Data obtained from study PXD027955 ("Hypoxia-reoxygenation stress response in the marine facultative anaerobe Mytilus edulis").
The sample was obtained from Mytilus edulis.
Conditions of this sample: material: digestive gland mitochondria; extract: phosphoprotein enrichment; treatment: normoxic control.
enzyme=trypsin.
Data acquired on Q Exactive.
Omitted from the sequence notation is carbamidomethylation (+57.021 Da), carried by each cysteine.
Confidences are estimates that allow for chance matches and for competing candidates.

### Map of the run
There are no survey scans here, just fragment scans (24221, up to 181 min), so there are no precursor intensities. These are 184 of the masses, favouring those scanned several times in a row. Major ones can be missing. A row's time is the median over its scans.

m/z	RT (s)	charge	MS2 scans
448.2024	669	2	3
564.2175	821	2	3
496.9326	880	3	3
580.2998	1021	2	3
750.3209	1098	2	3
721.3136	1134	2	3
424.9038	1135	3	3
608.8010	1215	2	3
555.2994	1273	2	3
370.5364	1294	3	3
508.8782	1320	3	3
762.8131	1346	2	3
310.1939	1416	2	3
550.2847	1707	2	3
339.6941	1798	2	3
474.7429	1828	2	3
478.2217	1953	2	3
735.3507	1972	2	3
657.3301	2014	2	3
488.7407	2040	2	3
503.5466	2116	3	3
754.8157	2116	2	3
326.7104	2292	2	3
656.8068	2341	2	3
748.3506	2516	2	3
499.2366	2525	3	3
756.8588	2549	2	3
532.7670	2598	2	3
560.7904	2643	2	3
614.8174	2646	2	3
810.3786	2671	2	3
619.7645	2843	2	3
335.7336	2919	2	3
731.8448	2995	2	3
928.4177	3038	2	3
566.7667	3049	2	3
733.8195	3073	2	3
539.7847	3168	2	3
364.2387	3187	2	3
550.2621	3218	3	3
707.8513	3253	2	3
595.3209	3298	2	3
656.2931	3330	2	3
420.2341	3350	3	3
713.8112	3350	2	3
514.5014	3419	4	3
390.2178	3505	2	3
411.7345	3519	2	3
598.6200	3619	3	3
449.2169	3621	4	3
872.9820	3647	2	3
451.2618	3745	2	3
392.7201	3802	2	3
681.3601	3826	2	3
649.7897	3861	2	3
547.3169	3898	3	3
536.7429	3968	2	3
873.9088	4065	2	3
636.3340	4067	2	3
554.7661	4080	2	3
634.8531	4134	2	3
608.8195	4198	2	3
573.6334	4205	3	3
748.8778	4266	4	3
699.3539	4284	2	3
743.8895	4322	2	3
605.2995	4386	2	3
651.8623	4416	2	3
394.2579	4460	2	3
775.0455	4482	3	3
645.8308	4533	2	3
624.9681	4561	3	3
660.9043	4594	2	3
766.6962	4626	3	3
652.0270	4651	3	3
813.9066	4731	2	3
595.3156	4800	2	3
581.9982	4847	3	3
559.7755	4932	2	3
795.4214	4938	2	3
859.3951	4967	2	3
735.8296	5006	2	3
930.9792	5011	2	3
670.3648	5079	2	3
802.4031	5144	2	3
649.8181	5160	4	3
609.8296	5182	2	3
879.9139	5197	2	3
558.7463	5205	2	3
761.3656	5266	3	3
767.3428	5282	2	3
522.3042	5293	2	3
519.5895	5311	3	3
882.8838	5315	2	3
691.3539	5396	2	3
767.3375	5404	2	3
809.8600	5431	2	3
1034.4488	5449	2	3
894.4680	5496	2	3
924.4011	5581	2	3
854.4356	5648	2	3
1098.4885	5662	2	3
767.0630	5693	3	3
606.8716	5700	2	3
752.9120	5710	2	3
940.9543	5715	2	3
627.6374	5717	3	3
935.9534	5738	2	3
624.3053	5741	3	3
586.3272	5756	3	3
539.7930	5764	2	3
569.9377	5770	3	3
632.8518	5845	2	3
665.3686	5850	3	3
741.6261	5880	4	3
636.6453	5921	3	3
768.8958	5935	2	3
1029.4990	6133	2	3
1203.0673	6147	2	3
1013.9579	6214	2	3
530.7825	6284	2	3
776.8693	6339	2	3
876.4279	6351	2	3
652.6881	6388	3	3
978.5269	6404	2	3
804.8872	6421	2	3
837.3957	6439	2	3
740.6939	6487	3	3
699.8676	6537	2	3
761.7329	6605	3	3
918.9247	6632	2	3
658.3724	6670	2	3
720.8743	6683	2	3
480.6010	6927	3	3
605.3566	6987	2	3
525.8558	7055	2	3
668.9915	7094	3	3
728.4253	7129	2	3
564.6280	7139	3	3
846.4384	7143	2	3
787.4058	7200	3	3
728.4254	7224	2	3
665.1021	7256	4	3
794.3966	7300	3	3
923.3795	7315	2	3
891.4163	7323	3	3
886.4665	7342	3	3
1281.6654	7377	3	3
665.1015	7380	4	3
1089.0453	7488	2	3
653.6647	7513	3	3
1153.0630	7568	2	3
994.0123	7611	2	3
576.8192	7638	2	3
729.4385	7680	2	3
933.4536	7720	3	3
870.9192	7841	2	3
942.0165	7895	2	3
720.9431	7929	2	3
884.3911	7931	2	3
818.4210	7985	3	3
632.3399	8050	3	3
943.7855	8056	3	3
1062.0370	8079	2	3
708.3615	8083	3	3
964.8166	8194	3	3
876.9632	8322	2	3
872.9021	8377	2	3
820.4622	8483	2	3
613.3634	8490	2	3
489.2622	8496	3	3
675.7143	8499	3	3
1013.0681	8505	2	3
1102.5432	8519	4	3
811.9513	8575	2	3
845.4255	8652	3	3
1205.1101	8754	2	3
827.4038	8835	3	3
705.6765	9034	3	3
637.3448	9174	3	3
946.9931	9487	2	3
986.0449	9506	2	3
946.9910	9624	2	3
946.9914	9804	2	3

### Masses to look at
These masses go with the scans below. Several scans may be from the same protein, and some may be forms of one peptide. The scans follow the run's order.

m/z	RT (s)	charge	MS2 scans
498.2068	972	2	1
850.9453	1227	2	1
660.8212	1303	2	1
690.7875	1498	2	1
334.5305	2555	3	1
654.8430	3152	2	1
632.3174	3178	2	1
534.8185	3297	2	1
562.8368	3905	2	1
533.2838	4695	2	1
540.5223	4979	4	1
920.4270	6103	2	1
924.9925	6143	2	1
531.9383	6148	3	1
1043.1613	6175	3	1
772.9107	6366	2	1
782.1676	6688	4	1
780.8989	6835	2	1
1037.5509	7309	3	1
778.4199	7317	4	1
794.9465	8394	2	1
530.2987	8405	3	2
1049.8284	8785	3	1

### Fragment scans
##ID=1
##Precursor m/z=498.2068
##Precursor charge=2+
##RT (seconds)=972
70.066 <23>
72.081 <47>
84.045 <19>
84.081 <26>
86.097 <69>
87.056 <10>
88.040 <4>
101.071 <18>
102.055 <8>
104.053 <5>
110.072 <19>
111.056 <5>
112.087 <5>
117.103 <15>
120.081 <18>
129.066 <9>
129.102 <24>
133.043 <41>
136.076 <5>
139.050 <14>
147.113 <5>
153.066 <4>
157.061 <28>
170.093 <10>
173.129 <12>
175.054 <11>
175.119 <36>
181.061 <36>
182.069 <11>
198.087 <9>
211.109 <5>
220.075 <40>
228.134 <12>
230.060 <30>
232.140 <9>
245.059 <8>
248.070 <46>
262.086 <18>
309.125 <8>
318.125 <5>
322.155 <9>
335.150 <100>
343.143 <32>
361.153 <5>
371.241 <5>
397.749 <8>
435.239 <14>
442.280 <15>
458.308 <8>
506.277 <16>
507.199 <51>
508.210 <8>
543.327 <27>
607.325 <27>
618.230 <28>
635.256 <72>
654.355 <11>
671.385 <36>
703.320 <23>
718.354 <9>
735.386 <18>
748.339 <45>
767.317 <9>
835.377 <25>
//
Matched peaks: 175.119 y1 +R, 335.150 y2 +C, 507.199 y4 +GD, 635.256 y5 +Q, 748.339 y6 +I, 835.377 y7 +S, 248.070 b2 +CS, 361.153 b3 +I, 318.125 y2-NH3, 618.230 y5-NH3, 309.125 y5-H2O++, 230.060 b2-H2O, 343.143 b3-H2O, 133.043 a1, 220.075 a2, 84.045 imm Q-NH3, 86.097 imm L/I, 88.040 imm D, 101.071 imm Q, 112.087 imm R-NH3
Suggested sequence: CSIQGDCR (99%)
Source protein: PLXNA (MEDL_1020, A0A8S3PQ76)

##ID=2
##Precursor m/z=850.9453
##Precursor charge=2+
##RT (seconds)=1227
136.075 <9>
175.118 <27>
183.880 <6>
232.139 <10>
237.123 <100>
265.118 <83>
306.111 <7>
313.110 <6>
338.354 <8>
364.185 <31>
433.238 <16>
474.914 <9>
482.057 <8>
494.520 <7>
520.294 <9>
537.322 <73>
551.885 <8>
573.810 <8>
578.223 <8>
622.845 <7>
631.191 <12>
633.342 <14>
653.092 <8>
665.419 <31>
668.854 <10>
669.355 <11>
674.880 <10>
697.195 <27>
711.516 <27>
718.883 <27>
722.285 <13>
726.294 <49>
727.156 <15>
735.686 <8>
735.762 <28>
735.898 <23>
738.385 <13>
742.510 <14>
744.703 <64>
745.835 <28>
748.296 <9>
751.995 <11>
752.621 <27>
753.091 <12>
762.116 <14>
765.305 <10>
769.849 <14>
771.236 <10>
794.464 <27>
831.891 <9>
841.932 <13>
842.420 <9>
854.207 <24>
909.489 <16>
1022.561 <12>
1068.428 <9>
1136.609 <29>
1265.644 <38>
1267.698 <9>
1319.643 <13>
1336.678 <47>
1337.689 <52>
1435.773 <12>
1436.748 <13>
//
Matched peaks: 175.118 y1 +R, 537.322 y4 +PHK, 665.419 y5 +K, 794.464 y6 +E, 909.489 y7 +D, 1022.561 y8 +L, 1136.609 y9 +N, 1265.644 y10 +E, 633.342 y10++, 1336.678 y11 +A, 668.854 y11++, 1435.773 y12 +V, 265.118 b2 +TY, 364.185 b3 +V, 520.294 y4-NH3, 237.123 a2, 841.932 precursor-NH3++, 136.075 imm Y, 669.355 y11++ 13C, 1337.689 y11 13C
Suggested sequence: TYVAENLDEKPHKR selected as M+1 (90%)
Source protein: ARRB (MEDL_37092, A0A8S3SSM3)

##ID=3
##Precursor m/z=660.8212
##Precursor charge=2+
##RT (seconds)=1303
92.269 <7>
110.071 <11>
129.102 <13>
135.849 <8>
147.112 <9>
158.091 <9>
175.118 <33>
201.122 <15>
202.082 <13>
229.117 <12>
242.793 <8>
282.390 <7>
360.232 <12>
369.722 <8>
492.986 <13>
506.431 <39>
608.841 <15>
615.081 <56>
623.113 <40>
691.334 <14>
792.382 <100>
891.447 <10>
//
Matched peaks: 175.118 y1 +R, 360.232 y3 +GK, 691.334 y6 +SED, 792.382 y7 +T, 891.447 y8 +V, 229.117 b2 +LD, 158.091 y1-NH3, 201.122 a2, 202.082 int SN
Suggested sequence: LDSNVTSEDGKR (99%)
Source protein: TBCD (MEDL_17852, A0A8S3R9D9)

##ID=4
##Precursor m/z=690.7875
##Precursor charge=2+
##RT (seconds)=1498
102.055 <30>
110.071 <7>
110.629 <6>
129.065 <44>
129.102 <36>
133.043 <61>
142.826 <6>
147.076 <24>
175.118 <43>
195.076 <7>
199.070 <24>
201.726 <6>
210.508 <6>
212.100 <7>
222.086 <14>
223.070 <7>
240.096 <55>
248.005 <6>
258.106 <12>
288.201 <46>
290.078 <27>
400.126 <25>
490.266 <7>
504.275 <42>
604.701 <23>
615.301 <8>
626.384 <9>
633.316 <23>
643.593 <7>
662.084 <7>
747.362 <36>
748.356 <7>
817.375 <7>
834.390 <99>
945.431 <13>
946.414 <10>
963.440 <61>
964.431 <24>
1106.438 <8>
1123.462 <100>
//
Matched peaks: 175.118 y1 +R, 288.201 y2 +L, 504.275 y4 +SE, 633.316 y5 +E, 747.362 y6 +N, 834.390 y7 +S, 963.440 y8 +E, 1123.462 y9 +C, 258.106 b2 +EQ, 615.301 y5-H2O, 817.375 y7-NH3, 945.431 y8-H2O, 946.414 y8-NH3, 1106.438 y9-NH3, 240.096 b2-H2O, 400.126 b3-H2O, 102.055 a1, 290.078 int CE, 133.043 imm C(cam)
Suggested sequence: EQCESNESELR (99%)
Source protein: PLXNA (MEDL_1020, A0A8S3PQ76)

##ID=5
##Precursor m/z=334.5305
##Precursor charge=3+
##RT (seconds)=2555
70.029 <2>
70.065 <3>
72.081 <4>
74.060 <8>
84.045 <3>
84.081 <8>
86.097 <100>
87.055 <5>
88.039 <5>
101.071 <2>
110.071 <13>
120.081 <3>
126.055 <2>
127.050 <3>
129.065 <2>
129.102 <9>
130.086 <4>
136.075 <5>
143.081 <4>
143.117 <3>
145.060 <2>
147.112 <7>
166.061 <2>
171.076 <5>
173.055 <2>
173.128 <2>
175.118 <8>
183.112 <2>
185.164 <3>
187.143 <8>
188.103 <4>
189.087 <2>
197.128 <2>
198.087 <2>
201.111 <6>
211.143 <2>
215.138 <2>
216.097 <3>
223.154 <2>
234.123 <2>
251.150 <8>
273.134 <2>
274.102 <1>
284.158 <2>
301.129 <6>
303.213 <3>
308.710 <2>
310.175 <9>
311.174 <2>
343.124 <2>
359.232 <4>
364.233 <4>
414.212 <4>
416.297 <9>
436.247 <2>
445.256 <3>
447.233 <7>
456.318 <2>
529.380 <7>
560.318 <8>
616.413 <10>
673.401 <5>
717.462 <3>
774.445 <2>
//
Matched peaks: 147.112 y1 +K, 74.060 y1++, 310.175 y2 +Y, 447.233 y3 +H, 560.318 y4 +L, 673.401 y5 +L, 774.445 y6 +T, 129.102 y1-H2O, 130.086 y1-NH3, 311.174 b3-H2O, 187.143 int TL-CO, 188.103 int NT-CO, 197.128 int TL-H2O, 198.087 int NT-H2O, 215.138 int TL, 216.097 int NT, 223.154 int LH-CO, 251.150 int LH, 273.134 int HY-CO, 301.129 int HY, 364.233 int LLH, 414.212 int LHY, 84.081 imm K-NH3, 86.097 imm L/I, 87.055 imm N, 110.071 imm H, 136.075 imm Y
Suggested sequence: INTLLHYK (99%)
Source protein: PLXNA (MEDL_1020, A0A8S3PQ76)

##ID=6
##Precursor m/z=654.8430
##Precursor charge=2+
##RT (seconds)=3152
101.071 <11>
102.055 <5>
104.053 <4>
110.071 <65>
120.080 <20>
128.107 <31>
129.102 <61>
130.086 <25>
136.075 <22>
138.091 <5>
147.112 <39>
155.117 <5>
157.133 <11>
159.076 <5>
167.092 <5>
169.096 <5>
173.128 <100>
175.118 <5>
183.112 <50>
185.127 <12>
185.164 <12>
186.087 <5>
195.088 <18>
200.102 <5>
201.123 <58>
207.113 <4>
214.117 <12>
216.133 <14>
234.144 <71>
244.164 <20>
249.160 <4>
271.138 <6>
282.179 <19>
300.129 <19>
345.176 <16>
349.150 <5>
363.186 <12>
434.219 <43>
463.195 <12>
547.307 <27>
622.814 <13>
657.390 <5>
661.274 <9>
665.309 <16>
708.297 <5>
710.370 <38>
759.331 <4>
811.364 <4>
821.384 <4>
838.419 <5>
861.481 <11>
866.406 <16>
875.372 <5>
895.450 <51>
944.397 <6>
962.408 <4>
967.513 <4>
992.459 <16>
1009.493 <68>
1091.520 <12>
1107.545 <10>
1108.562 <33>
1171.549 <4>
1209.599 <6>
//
Matched peaks: 147.112 y1 +K, 234.144 y2 +S, 363.186 y3 +E, 434.219 y4 +A, 547.307 y5 +L, 710.370 y6 +Y, 895.450 y8 +GQ, 1009.493 y9 +N, 1108.562 y10 +V, 1209.599 y11 +T, 201.123 b2 +VT, 129.102 y1-H2O, 130.086 y1-NH3, 216.133 y2-H2O, 345.176 y3-H2O, 992.459 y9-NH3, 183.112 b2-H2O, 282.179 b3-H2O, 173.128 a2, 157.133 int LA-CO, 185.127 int LA, 186.087 int GQ, 214.117 int VN, 271.138 int VNG, 300.129 int NGQ, 349.150 int GQY, 463.195 int NGQY, 101.071 imm Q, 102.055 imm E, 136.075 imm Y
Suggested sequence: VTVNGQYLAESK (99%)
Source protein: PLXNA (MEDL_1020, A0A8S3PQ76)

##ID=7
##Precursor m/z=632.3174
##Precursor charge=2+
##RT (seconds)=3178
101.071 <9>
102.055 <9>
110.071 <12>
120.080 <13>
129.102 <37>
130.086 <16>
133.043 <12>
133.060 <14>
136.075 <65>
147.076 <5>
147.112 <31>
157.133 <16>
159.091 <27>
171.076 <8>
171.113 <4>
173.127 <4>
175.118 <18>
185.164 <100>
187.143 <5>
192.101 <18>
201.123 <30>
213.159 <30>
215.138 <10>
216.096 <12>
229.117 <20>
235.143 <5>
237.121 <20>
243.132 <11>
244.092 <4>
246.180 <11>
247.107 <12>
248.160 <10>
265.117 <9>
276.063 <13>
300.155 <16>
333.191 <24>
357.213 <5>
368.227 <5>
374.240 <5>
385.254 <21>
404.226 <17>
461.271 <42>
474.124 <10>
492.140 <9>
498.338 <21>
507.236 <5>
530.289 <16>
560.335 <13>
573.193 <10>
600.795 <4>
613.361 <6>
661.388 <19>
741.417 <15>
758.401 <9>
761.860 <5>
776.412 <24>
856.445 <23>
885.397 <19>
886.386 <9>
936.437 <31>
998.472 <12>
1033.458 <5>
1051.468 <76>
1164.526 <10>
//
Matched peaks: 147.112 y1 +K, 246.180 y2 +V, 374.240 y3 +Q, 461.271 y4 +S, 560.335 y5 +V, 661.388 y6 +T, 776.412 y7 +D, 936.437 y8 +C, 1051.468 y9 +D, 213.159 b2 +VL, 129.102 y1-H2O, 130.086 y1-NH3, 357.213 y3-NH3, 758.401 y7-H2O, 1033.458 y9-H2O, 185.164 a2, 492.140 int DCDT, 101.071 imm Q, 133.043 imm C(cam)
Suggested sequence: VLDCDTVSQVK (99%)
Source protein: PLXNA (MEDL_1020, A0A8S3PQ76)

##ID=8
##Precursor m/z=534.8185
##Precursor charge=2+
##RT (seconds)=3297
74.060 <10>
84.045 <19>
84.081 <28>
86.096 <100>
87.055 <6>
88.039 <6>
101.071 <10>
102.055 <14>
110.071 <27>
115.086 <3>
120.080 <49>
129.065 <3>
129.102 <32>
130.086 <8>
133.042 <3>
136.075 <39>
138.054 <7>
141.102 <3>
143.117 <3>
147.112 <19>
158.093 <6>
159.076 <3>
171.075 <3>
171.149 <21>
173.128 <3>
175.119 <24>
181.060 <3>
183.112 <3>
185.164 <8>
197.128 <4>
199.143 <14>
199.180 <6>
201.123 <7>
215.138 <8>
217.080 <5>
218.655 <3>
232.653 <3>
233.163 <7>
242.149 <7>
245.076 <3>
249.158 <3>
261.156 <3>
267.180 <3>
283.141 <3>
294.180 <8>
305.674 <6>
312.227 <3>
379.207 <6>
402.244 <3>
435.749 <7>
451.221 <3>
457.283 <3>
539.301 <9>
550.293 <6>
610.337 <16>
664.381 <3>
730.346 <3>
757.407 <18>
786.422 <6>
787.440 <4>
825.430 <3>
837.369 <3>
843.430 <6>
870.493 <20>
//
Matched peaks: 175.119 y1 +R, 402.244 y3 +NL, 539.301 y4 +H, 610.337 y5 +A, 305.674 y5++, 757.407 y6 +F, 379.207 y6++, 870.493 y7 +L, 435.749 y7++, 199.143 b2 +VV, 312.227 b3 +L, 158.093 y1-NH3, 171.149 a2, 233.163 int LF-CO, 261.156 int LF, 86.096 imm L/I, 87.055 imm N, 110.071 imm H, 120.080 imm F
Suggested sequence: VVLFAHNLR (99%)
Source protein: PLXNA (MEDL_1020, A0A8S3PQ76)

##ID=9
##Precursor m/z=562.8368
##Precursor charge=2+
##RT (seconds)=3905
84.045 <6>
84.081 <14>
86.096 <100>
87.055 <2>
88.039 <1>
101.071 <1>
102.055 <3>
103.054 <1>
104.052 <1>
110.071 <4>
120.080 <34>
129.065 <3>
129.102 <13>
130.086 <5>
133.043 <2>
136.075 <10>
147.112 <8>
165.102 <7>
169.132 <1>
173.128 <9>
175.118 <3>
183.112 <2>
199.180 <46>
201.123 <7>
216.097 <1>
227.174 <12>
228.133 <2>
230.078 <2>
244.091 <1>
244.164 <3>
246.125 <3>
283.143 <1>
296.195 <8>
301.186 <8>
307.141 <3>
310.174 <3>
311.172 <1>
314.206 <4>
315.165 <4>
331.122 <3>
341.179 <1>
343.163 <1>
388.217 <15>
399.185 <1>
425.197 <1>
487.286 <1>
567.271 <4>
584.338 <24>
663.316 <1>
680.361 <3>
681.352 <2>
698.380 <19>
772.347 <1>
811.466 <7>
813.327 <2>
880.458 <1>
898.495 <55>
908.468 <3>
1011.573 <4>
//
Matched peaks: 147.112 y1 +K, 244.164 y2 +P, 301.186 y3 +G, 388.217 y4 +S, 487.286 y5 +V, 584.338 y6 +P, 698.380 y7 +N, 811.466 y8 +I, 898.495 y9 +S, 1011.573 y10 +I, 227.174 b2 +II, 314.206 b3 +S, 129.102 y1-H2O, 130.086 y1-NH3, 681.352 y7-NH3, 341.179 y7-NH3++, 296.195 b3-H2O, 199.180 a2, 173.128 int IS-CO, 183.112 int IS-H2O, 201.123 int IS, 228.133 int IN, 311.172 int NPV, 315.165 int SIN, 84.081 imm K-NH3, 86.096 imm L/I, 87.055 imm N
Suggested sequence: IISINPVSGPK (99%)
Source protein: PLXNA (MEDL_1020, A0A8S3PQ76)

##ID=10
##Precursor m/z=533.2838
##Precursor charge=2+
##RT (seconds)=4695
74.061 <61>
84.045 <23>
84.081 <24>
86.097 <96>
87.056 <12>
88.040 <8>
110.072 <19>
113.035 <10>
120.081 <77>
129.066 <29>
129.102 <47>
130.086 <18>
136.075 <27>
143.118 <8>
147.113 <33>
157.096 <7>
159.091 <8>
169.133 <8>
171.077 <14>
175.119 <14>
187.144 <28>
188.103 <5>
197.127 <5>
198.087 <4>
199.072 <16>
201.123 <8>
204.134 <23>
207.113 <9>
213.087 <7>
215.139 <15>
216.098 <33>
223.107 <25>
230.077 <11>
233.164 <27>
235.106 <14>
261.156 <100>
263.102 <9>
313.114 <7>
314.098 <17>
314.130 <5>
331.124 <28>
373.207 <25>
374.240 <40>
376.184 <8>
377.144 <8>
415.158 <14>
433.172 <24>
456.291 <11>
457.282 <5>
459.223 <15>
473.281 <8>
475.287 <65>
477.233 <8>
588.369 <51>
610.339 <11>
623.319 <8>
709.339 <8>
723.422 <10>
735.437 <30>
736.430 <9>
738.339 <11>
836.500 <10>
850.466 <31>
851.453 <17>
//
Matched peaks: 147.113 y1 +K, 204.134 y2 +G, 261.156 y3 +G, 374.240 y4 +I, 475.287 y5 +T, 588.369 y6 +L, 735.437 y7 +F, 850.466 y8 +D, 216.098 b2 +TN, 331.124 b3 +D, 129.102 y1-H2O, 130.086 y1-NH3, 198.087 b2-H2O, 199.072 b2-NH3, 313.114 b3-H2O, 314.098 b3-NH3, 74.061 a1, 188.103 a2, 187.144 int LT-CO, 197.127 int LT-H2O, 215.139 int LT, 230.077 int ND, 235.106 int DF-CO, 263.102 int DF, 376.184 int DFL, 377.144 int NDF, 477.233 int DFLT, 84.081 imm K-NH3, 86.097 imm L/I, 87.056 imm N, 88.040 imm D, 120.081 imm F
Suggested sequence: TNDFLTIGGK (99%)
Source protein: PLXNA (MEDL_1020, A0A8S3PQ76)

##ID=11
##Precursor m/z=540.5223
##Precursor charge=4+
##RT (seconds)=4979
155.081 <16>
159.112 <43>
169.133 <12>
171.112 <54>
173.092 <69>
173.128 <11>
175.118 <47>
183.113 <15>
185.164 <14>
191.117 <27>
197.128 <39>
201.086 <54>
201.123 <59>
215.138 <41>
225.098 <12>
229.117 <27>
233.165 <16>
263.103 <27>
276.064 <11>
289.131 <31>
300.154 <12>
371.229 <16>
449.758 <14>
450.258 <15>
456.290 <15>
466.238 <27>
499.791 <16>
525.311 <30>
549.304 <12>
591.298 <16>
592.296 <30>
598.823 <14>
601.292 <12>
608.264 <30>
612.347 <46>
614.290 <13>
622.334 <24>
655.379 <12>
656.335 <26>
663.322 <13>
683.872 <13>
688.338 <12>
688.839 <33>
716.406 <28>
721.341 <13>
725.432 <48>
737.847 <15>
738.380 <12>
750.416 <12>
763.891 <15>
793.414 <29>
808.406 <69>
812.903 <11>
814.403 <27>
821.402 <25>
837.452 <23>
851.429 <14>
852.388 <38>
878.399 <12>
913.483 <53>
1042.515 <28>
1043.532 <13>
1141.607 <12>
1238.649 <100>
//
Matched peaks: 525.311 y4, 612.347 y5 +S, 725.432 y6 +L, 913.483 y8 +GM, 1042.515 y9 +E, 1141.607 y10 +V, 1238.649 y11 +P, 683.872 y12++ +K, 763.891 y13++ +C, 821.402 y14++ +D, 171.112 b2 +VA, 300.154 b3 +E, 371.229 y3-NH3, 812.903 y14-NH3++, 466.238 int LSHQ
Suggested sequence: VAEAFDCKPVEGMLSHQLK (99%)
Source protein: Proliferation-associated protein 2G4,Proliferation-associated protein A,Curved DNA-binding protein,ERBB-3 BINDING PROTEIN 1 (MEDL_14634, A0A8S3QZ18)

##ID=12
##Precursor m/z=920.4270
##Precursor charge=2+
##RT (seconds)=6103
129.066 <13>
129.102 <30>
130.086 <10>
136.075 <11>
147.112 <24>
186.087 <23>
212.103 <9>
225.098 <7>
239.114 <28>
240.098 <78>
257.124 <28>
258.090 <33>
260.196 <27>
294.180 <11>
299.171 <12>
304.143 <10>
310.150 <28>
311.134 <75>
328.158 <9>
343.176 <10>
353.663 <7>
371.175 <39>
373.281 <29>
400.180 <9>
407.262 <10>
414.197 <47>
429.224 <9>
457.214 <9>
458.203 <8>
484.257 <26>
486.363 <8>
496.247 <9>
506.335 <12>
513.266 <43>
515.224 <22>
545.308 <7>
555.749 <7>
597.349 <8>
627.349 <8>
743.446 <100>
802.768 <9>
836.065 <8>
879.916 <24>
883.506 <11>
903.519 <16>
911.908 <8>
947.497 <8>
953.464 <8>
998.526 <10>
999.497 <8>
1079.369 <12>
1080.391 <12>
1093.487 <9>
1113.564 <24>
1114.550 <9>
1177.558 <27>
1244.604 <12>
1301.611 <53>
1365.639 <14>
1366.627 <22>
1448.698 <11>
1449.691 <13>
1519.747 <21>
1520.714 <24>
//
Matched peaks: 147.112 y1 +K, 260.196 y2 +L, 373.281 y3 +L, 486.363 y4 +I, 743.446 y6 +PC, 947.497 y8 +GM[Oxidation], 1177.558 y10 +DD, 257.124 b2 +QQ, 328.158 b3 +A, 129.102 y1-H2O, 130.086 y1-NH3, 883.506 y8-CH4SO, 998.526 y9-CH4SO, 1113.564 y10-CH4SO, 1244.604 y11-CH4SO, 1301.611 y12-CH4SO, 239.114 b2-H2O, 240.098 b2-NH3, 310.150 b3-H2O, 311.134 b3-NH3, 457.214 b4-H2O, 458.203 b4-NH3, 515.224 b5-NH3, 911.908 precursor-NH3++, 258.090 int PC, 371.175 int PCI, 484.257 int PCIL
Suggested sequence: QQAFGMDDGM[Oxidation]PCILLK (99%)
Source protein: ATP1B (MEDL_16794, A0A8S3R2X9)

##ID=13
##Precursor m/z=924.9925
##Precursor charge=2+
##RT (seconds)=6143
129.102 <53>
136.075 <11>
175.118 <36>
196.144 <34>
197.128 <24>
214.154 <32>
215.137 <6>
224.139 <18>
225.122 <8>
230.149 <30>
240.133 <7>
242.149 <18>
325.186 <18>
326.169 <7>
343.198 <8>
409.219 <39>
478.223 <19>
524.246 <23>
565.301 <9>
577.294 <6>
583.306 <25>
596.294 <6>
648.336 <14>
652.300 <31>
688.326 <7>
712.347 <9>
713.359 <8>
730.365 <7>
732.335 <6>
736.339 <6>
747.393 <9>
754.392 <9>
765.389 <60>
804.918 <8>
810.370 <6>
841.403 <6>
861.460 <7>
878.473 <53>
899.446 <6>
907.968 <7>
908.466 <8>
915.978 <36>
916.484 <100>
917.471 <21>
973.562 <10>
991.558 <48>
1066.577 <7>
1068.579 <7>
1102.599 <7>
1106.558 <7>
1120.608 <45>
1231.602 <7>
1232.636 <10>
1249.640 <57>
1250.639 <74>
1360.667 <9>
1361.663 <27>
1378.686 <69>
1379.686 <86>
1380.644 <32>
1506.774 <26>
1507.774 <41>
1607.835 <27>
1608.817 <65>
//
Matched peaks: 175.118 y1 +R, 409.219 y3 +FS, 524.246 y4 +D, 652.300 y5 +Q, 765.389 y6 +L, 878.473 y7 +L, 991.558 y8 +L, 1120.608 y9 +E, 1249.640 y10 +E, 1378.686 y11 +E, 1506.774 y12 +K, 1607.835 y13 +T, 242.149 b2 +QL, 343.198 b3 +T, 1102.599 y9-H2O, 1360.667 y11-H2O, 1361.663 y11-NH3, 224.139 b2-H2O, 225.122 b2-NH3, 325.186 b3-H2O, 326.169 b3-NH3, 583.306 b5-NH3, 712.347 b6-NH3, 1066.577 b9-H2O, 214.154 a2, 915.978 precursor-H2O++, 916.484 precursor-NH3++, 197.128 int LT-H2O, 215.137 int LT, 230.149 int TK, 1250.639 y10 13C, 1379.686 y11 13C, 1507.774 y12 13C
Suggested sequence: QLTKEEELLLQDFSR (99%)
Source protein: Translocon-associated protein subunit gamma (MEDL_4920, A0A8S3Q549)

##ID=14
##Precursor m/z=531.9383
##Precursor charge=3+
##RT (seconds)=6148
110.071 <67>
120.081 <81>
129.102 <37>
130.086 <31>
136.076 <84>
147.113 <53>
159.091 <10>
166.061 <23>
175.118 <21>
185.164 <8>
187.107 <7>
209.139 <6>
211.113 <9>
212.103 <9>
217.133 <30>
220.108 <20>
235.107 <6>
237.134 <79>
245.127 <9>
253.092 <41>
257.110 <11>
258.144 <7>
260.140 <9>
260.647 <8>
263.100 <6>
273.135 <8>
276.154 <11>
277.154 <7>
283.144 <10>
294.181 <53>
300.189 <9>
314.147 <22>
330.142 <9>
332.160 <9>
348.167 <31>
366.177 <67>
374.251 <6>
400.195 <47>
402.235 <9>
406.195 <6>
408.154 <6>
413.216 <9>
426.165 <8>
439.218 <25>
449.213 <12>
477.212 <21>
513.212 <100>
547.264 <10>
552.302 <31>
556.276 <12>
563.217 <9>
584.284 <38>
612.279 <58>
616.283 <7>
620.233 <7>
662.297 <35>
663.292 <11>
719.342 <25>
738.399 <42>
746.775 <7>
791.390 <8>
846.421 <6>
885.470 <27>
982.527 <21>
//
Matched peaks: 147.113 y1 +K, 276.154 y2 +E, 439.218 y3 +Y, 552.302 y4 +L, 738.399 y6 +SV, 885.470 y7 +F, 982.527 y8 +P, 253.092 b2 +HD, 366.177 b3 +L, 513.212 b4 +M[Oxidation], 257.110 b4++, 612.279 b5 +V, 129.102 y1-H2O, 130.086 y1-NH3, 258.144 y2-H2O, 348.167 b3-H2O, 449.213 b4-CH4SO, 584.284 a5, 187.107 int SV, 217.133 int PF-CO, 235.107 int FS, 245.127 int PF, 277.154 int LY, 300.189 int SVL, 314.147 int PFS-H2O, 332.160 int PFS, 406.195 int LYE, 110.071 imm H, 120.081 imm F, 136.076 imm Y
Suggested sequence: HDLM[Oxidation]VPFSVLYEK (99%)
Source protein: Proliferation-associated protein 2G4,Proliferation-associated protein A,Curved DNA-binding protein,ERBB-3 BINDING PROTEIN 1 (MEDL_14634, A0A8S3QZ18)
Probably mixed in: VHYFDPNYFDFK (3+, m/z 531.25): 237.134 b2, 294.181 y2, 400.195 b3, 547.264 b4, 556.276 y4, 719.342 y5

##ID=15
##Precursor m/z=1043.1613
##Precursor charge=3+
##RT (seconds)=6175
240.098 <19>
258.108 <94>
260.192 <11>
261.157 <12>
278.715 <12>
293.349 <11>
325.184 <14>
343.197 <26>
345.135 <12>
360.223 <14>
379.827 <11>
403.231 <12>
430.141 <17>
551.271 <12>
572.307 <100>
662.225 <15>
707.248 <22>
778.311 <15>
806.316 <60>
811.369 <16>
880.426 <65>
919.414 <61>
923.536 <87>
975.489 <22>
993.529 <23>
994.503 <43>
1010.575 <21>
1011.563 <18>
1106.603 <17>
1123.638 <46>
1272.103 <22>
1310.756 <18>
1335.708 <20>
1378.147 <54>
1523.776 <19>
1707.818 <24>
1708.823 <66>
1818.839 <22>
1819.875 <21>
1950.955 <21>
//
Matched peaks: 261.157 y2 +NK, 360.223 y3 +V, 572.307 y5 +PD, 880.426 y8 +GNH, 993.529 y9 +L, 1106.603 y10 +L, 1335.708 y13 +TGA, 1707.818 y17, 975.489 y19++ +IQ[Deamidated], 1272.103 y24++, 1378.147 y26++ +PD, 258.108 b3 +EAG, 343.197 y3-NH3, 1818.839 y18-H2O, 1819.875 y18-NH3, 240.098 b3-H2O, 430.141 int PDGC, 707.248 int PDGCYN, 1708.823 y17 13C
Suggested sequence: EAGLPDGCYNVIQ[Deamidated]GEGETGALLGNHPDVNK selected as M+2 (60%) or EAGLPDGCYN[Deamidated]VIQGEGETGALLGNHPDVNK selected as M+2 (30%)
Source protein: ALDH9A1 (MEDL_46550, A0A8S3TVT1)

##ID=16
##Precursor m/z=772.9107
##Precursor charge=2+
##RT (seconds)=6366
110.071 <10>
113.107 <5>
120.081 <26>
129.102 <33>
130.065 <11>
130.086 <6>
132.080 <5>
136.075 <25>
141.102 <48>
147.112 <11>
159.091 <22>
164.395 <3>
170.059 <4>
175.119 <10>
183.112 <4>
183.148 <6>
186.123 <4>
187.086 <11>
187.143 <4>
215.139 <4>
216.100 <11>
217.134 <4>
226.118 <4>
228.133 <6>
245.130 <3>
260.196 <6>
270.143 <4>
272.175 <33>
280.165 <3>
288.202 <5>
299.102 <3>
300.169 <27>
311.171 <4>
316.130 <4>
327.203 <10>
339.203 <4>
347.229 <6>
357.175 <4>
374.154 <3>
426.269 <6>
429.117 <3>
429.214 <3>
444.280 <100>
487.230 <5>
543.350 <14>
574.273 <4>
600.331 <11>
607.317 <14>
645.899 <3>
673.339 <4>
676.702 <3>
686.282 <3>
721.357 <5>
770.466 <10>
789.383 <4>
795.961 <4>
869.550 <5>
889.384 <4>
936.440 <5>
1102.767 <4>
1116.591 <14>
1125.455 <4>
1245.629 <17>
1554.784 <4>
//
Matched peaks: 147.112 y1 +K, 260.196 y2 +L, 347.229 y3 +S, 444.280 y4 +P, 543.350 y5 +V, 770.466 y7 +NL, 869.550 y8 +V, 1116.591 y10 +SC, 1245.629 y11 +E, 300.169 b2 +IW, 429.214 b3 +E, 889.384 b7, 129.102 y1-H2O, 130.086 y1-NH3, 426.269 y4-H2O, 272.175 a2, 228.133 int NL, 316.130 int WE, 327.203 int VNL, 487.230 int CVNL, 159.091 imm W
Suggested sequence: IWESCVNLVPSLK (99%)
Source protein: DAO (MEDL_40358, A0A8S3T6B5)

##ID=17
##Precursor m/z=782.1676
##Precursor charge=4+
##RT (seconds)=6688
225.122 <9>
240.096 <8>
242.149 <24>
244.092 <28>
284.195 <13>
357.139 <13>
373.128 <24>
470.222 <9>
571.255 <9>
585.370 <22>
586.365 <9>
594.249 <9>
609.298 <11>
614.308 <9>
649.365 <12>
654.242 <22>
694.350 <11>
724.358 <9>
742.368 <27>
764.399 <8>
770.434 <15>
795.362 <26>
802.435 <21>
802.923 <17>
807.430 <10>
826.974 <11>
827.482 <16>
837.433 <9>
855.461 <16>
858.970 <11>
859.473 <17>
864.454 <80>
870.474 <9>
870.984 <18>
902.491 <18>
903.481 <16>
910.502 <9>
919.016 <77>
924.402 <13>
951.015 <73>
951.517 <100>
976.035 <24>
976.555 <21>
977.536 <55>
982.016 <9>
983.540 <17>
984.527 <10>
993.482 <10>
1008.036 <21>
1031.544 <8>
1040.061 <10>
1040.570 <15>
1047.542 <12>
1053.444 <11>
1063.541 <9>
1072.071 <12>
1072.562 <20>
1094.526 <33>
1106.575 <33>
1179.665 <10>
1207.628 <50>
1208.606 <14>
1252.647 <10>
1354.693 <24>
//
Matched peaks: 649.365 y5, 764.399 y6 +D, 1047.542 y9 +PSV, 802.435 y14++, 858.970 y15++ +L, 902.491 y16++ +S, 951.015 y17++ +P, 1008.036 y18++ +N, 1072.071 y19++ +Q, 242.149 b2 +LQ, 742.368 b7, 855.461 b8 +L, 1040.061 b19++, 585.370 y5-CH4SO, 1179.665 y11-CH4SO, 770.434 y14-CH4SO++, 826.974 y15-CH4SO++, 919.016 y17-CH4SO++, 976.035 y18-CH4SO++, 1063.541 y19-NH3++, 225.122 b2-NH3, 724.358 b7-H2O, 837.433 b8-H2O, 1094.526 b10-NH3, 1208.606 b11-NH3, 982.016 b18-NH3++, 1031.544 b19-NH3++, 827.482 y15-CH4SO++ 13C, 859.473 y15++ 13C, 951.517 y17++ 13C, 1040.570 b19++ 13C
Suggested sequence: LQGQDSLLQQNPSLGFRPVPSVDM[Oxidation]TLIR (90%)
Source protein: ATP1B (MEDL_16794, A0A8S3R2X9)

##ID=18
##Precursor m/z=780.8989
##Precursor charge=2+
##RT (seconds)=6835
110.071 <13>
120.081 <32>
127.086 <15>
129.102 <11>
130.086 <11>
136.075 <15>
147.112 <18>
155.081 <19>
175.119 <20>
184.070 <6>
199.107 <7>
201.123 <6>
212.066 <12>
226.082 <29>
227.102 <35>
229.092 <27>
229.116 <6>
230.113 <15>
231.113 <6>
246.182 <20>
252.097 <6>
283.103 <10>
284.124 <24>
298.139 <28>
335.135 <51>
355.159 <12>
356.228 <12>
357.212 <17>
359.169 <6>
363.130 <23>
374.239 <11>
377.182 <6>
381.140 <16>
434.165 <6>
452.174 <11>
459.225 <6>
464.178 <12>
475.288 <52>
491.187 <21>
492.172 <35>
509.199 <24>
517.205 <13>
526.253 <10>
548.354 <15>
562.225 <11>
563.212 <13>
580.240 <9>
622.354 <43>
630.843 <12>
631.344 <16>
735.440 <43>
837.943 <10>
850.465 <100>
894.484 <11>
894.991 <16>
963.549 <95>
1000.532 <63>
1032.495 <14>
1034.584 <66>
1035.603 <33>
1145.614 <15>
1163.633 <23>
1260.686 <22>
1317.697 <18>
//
Matched peaks: 147.112 y1 +K, 246.182 y2 +V, 374.239 y3 +Q, 475.288 y4 +T, 622.354 y5 +F, 735.440 y6 +L, 850.465 y7 +D, 963.549 y8 +L, 1034.584 y9 +A, 1163.633 y10 +E, 1260.686 y11 +P, 630.843 y11++, 1317.697 y12 +G, 129.102 y1-H2O, 130.086 y1-NH3, 356.228 y3-H2O, 357.212 y3-NH3, 1145.614 y10-H2O, 226.082 b2-H2O, 283.103 b3-H2O, 381.140 b4-NH3, 509.199 b5-H2O, 580.240 b6-H2O, 127.086 int GP-CO, 155.081 int GP, 199.107 int PE-CO, 201.123 int LD-CO, 227.102 int PE, 229.116 int LD, 230.113 int TQ, 284.124 int GPE, 298.139 int PEA, 355.159 int GPEA, 359.169 int FTQ-H2O, 377.182 int FTQ, 526.253 int PEALD, 120.081 imm F, 631.344 y11++ 13C
Suggested sequence: ENGPEALDLFTQVK (99%)
Source protein: ALDH9A1 (MEDL_46550, A0A8S3TVT1)

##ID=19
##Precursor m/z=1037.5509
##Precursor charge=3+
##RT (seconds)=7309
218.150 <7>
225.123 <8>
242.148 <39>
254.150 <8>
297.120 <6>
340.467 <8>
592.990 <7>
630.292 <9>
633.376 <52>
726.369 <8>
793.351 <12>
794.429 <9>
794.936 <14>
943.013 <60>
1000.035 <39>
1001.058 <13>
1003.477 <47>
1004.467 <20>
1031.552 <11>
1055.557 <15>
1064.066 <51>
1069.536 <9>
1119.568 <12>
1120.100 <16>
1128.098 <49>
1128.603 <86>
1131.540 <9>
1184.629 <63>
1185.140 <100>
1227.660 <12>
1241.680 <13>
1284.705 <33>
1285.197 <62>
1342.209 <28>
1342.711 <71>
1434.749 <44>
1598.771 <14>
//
Matched peaks: 633.376 y5, 1031.552 y9, 1227.660 y11 +PV, 794.429 y14++ +GFR, 943.013 y17++ +PSL, 1000.035 y18++ +N, 1064.066 y19++ +Q, 1128.098 y20++ +Q, 1184.629 y21++ +L, 1284.705 y23++ +SL, 1342.209 y24++ +D, 1434.749 y26++ +GQ, 242.148 b2 +LQ, 1055.557 y19-NH3++, 1119.568 y20-NH3++, 225.123 b2-NH3, 794.936 y14++ 13C, 1128.603 y20++ 13C, 1185.140 y21++ 13C, 1285.197 y23++ 13C, 1342.711 y24++ 13C
Suggested sequence: LQGQDSLLQQNPSLGFRPVPSVDMTLIR selected as M+1 (85%) or something else (15%)
Source protein: ATP1B (MEDL_16794, A0A8S3R2X9)

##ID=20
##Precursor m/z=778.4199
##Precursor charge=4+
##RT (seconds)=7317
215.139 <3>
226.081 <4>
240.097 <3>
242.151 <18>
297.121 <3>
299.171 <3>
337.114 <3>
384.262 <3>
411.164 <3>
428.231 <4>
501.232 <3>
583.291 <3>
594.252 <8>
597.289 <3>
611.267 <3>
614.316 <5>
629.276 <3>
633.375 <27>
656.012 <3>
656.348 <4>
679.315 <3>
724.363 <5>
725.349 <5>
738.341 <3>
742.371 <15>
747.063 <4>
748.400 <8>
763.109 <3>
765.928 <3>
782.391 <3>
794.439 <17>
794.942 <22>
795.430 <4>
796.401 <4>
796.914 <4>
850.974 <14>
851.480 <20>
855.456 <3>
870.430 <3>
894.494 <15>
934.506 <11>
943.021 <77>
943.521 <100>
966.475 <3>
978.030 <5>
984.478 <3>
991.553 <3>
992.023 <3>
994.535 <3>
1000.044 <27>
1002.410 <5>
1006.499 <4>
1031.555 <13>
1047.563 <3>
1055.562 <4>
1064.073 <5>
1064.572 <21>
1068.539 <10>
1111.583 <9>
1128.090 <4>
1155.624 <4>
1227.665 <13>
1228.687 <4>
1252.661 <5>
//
Matched peaks: 633.375 y5, 748.400 y6 +D, 934.506 y8 +SV, 1031.555 y9 +P, 1227.665 y11 +PV, 765.928 y13++ +FR, 794.439 y14++ +G, 850.974 y15++ +L, 894.494 y16++ +S, 943.021 y17++ +P, 1000.044 y18++ +N, 1064.073 y19++ +Q, 1128.090 y20++ +Q, 242.151 b2 +LQ, 299.171 b3 +G, 742.371 b7, 855.456 b8 +L, 1111.583 b10 +QQ, 384.262 y3-NH3, 1055.562 y19-NH3++, 724.363 b7-H2O, 725.349 b7-NH3, 966.475 b9-NH3, 215.139 int TL, 794.942 y14++ 13C, 851.480 y15++ 13C, 943.521 y17++ 13C, 1064.572 y19++ 13C
Suggested sequence: LQGQDSLLQQNPSLGFRPVPSVDMTLIR selected as M+1 (99%)
Source protein: ATP1B (MEDL_16794, A0A8S3R2X9)

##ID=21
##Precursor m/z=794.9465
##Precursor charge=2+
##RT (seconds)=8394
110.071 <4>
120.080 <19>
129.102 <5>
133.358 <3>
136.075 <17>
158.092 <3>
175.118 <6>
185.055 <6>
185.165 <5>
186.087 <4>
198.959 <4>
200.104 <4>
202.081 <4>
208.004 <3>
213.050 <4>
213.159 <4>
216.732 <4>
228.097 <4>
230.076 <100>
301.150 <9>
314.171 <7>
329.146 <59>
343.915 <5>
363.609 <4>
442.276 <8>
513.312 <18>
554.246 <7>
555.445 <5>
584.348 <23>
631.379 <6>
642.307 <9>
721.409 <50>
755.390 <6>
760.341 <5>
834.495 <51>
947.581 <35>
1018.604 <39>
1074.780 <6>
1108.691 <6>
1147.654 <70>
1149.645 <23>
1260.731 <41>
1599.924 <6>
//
Matched peaks: 175.118 y1 +R, 442.276 y4 +GPI, 513.312 y5 +A, 584.348 y6 +A, 721.409 y7 +H, 834.495 y8 +I, 947.581 y9 +I, 1018.604 y10 +A, 1147.654 y11 +E, 1260.731 y12 +I, 230.076 b2 +DN, 329.146 b3 +V, 642.307 b6 +IEA, 755.390 b7 +I, 158.092 y1-NH3, 213.050 b2-NH3, 554.246 b5-NH3, 202.081 a2, 301.150 a3, 185.165 int VI-CO, 200.104 int AAG, 213.159 int VI, 314.171 int IEA, 110.071 imm H
Suggested sequence: DNVIEAIIHAAGPIR (99%)
Source protein: IPO7 (MEDL_3039, A0A8S3PUA7)

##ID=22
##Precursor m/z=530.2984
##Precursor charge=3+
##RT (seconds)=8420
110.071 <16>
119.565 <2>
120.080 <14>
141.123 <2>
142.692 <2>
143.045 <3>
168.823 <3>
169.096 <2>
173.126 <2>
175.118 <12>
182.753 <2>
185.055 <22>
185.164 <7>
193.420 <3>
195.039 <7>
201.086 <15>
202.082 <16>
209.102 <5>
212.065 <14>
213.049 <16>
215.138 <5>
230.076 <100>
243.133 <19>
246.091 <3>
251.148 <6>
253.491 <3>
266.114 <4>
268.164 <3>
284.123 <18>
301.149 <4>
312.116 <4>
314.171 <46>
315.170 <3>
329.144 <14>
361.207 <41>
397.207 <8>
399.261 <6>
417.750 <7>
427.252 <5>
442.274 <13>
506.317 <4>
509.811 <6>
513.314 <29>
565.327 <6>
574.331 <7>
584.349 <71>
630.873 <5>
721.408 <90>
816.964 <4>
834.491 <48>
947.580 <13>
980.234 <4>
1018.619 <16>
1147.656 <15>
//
Same neutral mass as scan 21, in a different charge state and at about the same time. Recurring here: scan 21's y4, y5, y6, y7, y8, y9, y10 and y11.
Matched peaks: 175.118 y1 +R, 442.274 y4 +GPI, 513.314 y5 +A, 584.349 y6 +A, 721.408 y7 +H, 361.207 y7++, 834.491 y8 +I, 417.750 y8++, 947.580 y9 +I, 1018.619 y10 +A, 509.811 y10++, 1147.656 y11 +E, 574.331 y11++, 630.873 y12++ +I, 230.076 b2 +DN, 329.144 b3 +V, 565.327 y11-H2O++, 212.065 b2-H2O, 213.049 b2-NH3, 312.116 b3-NH3, 202.082 a2, 301.149 a3, 201.086 int EA, 209.102 int HA, 215.138 int IE-CO, 243.133 int IE, 251.148 int IH, 268.164 int GPI, 314.171 int IEA, 427.252 int IEAI, 110.071 imm H
Suggested sequence: DNVIEAIIHAAGPIR (99%)
Source protein: IPO7 (MEDL_3039, A0A8S3PUA7)

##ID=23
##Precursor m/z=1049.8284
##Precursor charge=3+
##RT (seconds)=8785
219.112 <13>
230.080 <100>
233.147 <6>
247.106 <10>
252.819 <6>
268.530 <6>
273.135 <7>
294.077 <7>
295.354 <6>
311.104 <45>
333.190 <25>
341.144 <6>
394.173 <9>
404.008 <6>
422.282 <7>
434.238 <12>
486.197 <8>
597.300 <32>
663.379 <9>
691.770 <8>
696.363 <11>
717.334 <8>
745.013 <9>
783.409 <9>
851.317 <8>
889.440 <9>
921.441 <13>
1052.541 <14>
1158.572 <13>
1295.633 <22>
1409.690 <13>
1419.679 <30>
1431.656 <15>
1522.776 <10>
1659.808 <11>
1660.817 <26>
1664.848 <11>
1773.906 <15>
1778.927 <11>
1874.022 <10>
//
Matched peaks: 333.190 y2 +WK, 434.238 y3 +T, 597.300 y4 +Y, 696.363 y5 +V, 1052.541 y8 +QEV, 1295.633 y10 +QD, 1659.808 y13 +HNI, 311.104 b2 +YM[Oxidation], 247.106 b2-CH4SO, 394.173 b3-CH4SO
Suggested sequence: YM[Oxidation]FDFLDDQALLHNIQDQEVVYTWK (90%)
Source protein: PLXNA (MEDL_1020, A0A8S3PQ76)

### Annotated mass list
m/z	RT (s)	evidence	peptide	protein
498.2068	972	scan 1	CSIQGDCR	PLXNA (A0A8S3PQ76)
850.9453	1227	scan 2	TYVAENLDEKPHKR selected as M+1	ARRB (A0A8S3SSM3)
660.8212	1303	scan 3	LDSNVTSEDGKR	TBCD (A0A8S3R9D9)
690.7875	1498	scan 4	EQCESNESELR	PLXNA (A0A8S3PQ76)
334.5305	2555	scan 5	INTLLHYK	PLXNA (A0A8S3PQ76)
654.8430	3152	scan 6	VTVNGQYLAESK	PLXNA (A0A8S3PQ76)
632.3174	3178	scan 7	VLDCDTVSQVK	PLXNA (A0A8S3PQ76)
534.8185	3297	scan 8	VVLFAHNLR	PLXNA (A0A8S3PQ76)
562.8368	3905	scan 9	IISINPVSGPK	PLXNA (A0A8S3PQ76)
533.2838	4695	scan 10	TNDFLTIGGK	PLXNA (A0A8S3PQ76)
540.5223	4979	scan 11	VAEAFDCKPVEGMLSHQLK	Proliferation-associated protein 2G4,Proliferation-associated protein A,Curved DNA-binding protein,ERBB-3 BINDING PROTEIN 1 (A0A8S3QZ18)
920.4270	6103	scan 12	QQAFGMDDGM[Oxidation]PCILLK	ATP1B (A0A8S3R2X9)
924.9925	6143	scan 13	QLTKEEELLLQDFSR	Translocon-associated protein subunit gamma (A0A8S3Q549)
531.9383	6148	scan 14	HDLM[Oxidation]VPFSVLYEK	Proliferation-associated protein 2G4,Proliferation-associated protein A,Curved DNA-binding protein,ERBB-3 BINDING PROTEIN 1 (A0A8S3QZ18)
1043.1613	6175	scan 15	EAGLPDGCYNVIQ[Deamidated]GEGETGALLGNHPDVNK selected as M+2 (uncertain)	ALDH9A1 (A0A8S3TVT1)
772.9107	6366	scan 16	IWESCVNLVPSLK	DAO (A0A8S3T6B5)
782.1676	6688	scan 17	LQGQDSLLQQNPSLGFRPVPSVDM[Oxidation]TLIR	ATP1B (A0A8S3R2X9)
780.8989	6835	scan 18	ENGPEALDLFTQVK	ALDH9A1 (A0A8S3TVT1)
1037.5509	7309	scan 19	LQGQDSLLQQNPSLGFRPVPSVDMTLIR selected as M+1	ATP1B (A0A8S3R2X9)
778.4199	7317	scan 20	LQGQDSLLQQNPSLGFRPVPSVDMTLIR selected as M+1	ATP1B (A0A8S3R2X9)
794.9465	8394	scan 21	DNVIEAIIHAAGPIR	IPO7 (A0A8S3PUA7)
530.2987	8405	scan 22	DNVIEAIIHAAGPIR	IPO7 (A0A8S3PUA7)
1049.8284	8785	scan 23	YM[Oxidation]FDFLDDQALLHNIQDQEVVYTWK	PLXNA (A0A8S3PQ76)

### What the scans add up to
- Scans 1, 4, 5, 6, 7, 8, 9, 10 and 23: 9 peptides of PLXNA (MEDL_1020, A0A8S3PQ76). These scans cover residues 89-99, 293-301, 405-412, 428-438, 501-512, 732-741, 1102-1112, 1172-1179 and 1311-1335 of its 1513 residues.
- Scans 11 and 14: 2 peptides of Proliferation-associated protein 2G4,Proliferation-associated protein A,Curved DNA-binding protein,ERBB-3 BINDING PROTEIN 1 (MEDL_14634, A0A8S3QZ18). These scans cover residues 172-190 and 297-309 of its 387 residues.
- Scans 12, 17, 19 and 20: 2 peptides of ATP1B (MEDL_16794, A0A8S3R2X9). These scans cover residues 85-112 and 180-195 of its 312 residues.
- Scans 15 and 18: 2 peptides of ALDH9A1 (MEDL_46550, A0A8S3TVT1). These scans cover residues 76-105 and 326-339 of its 352 residues.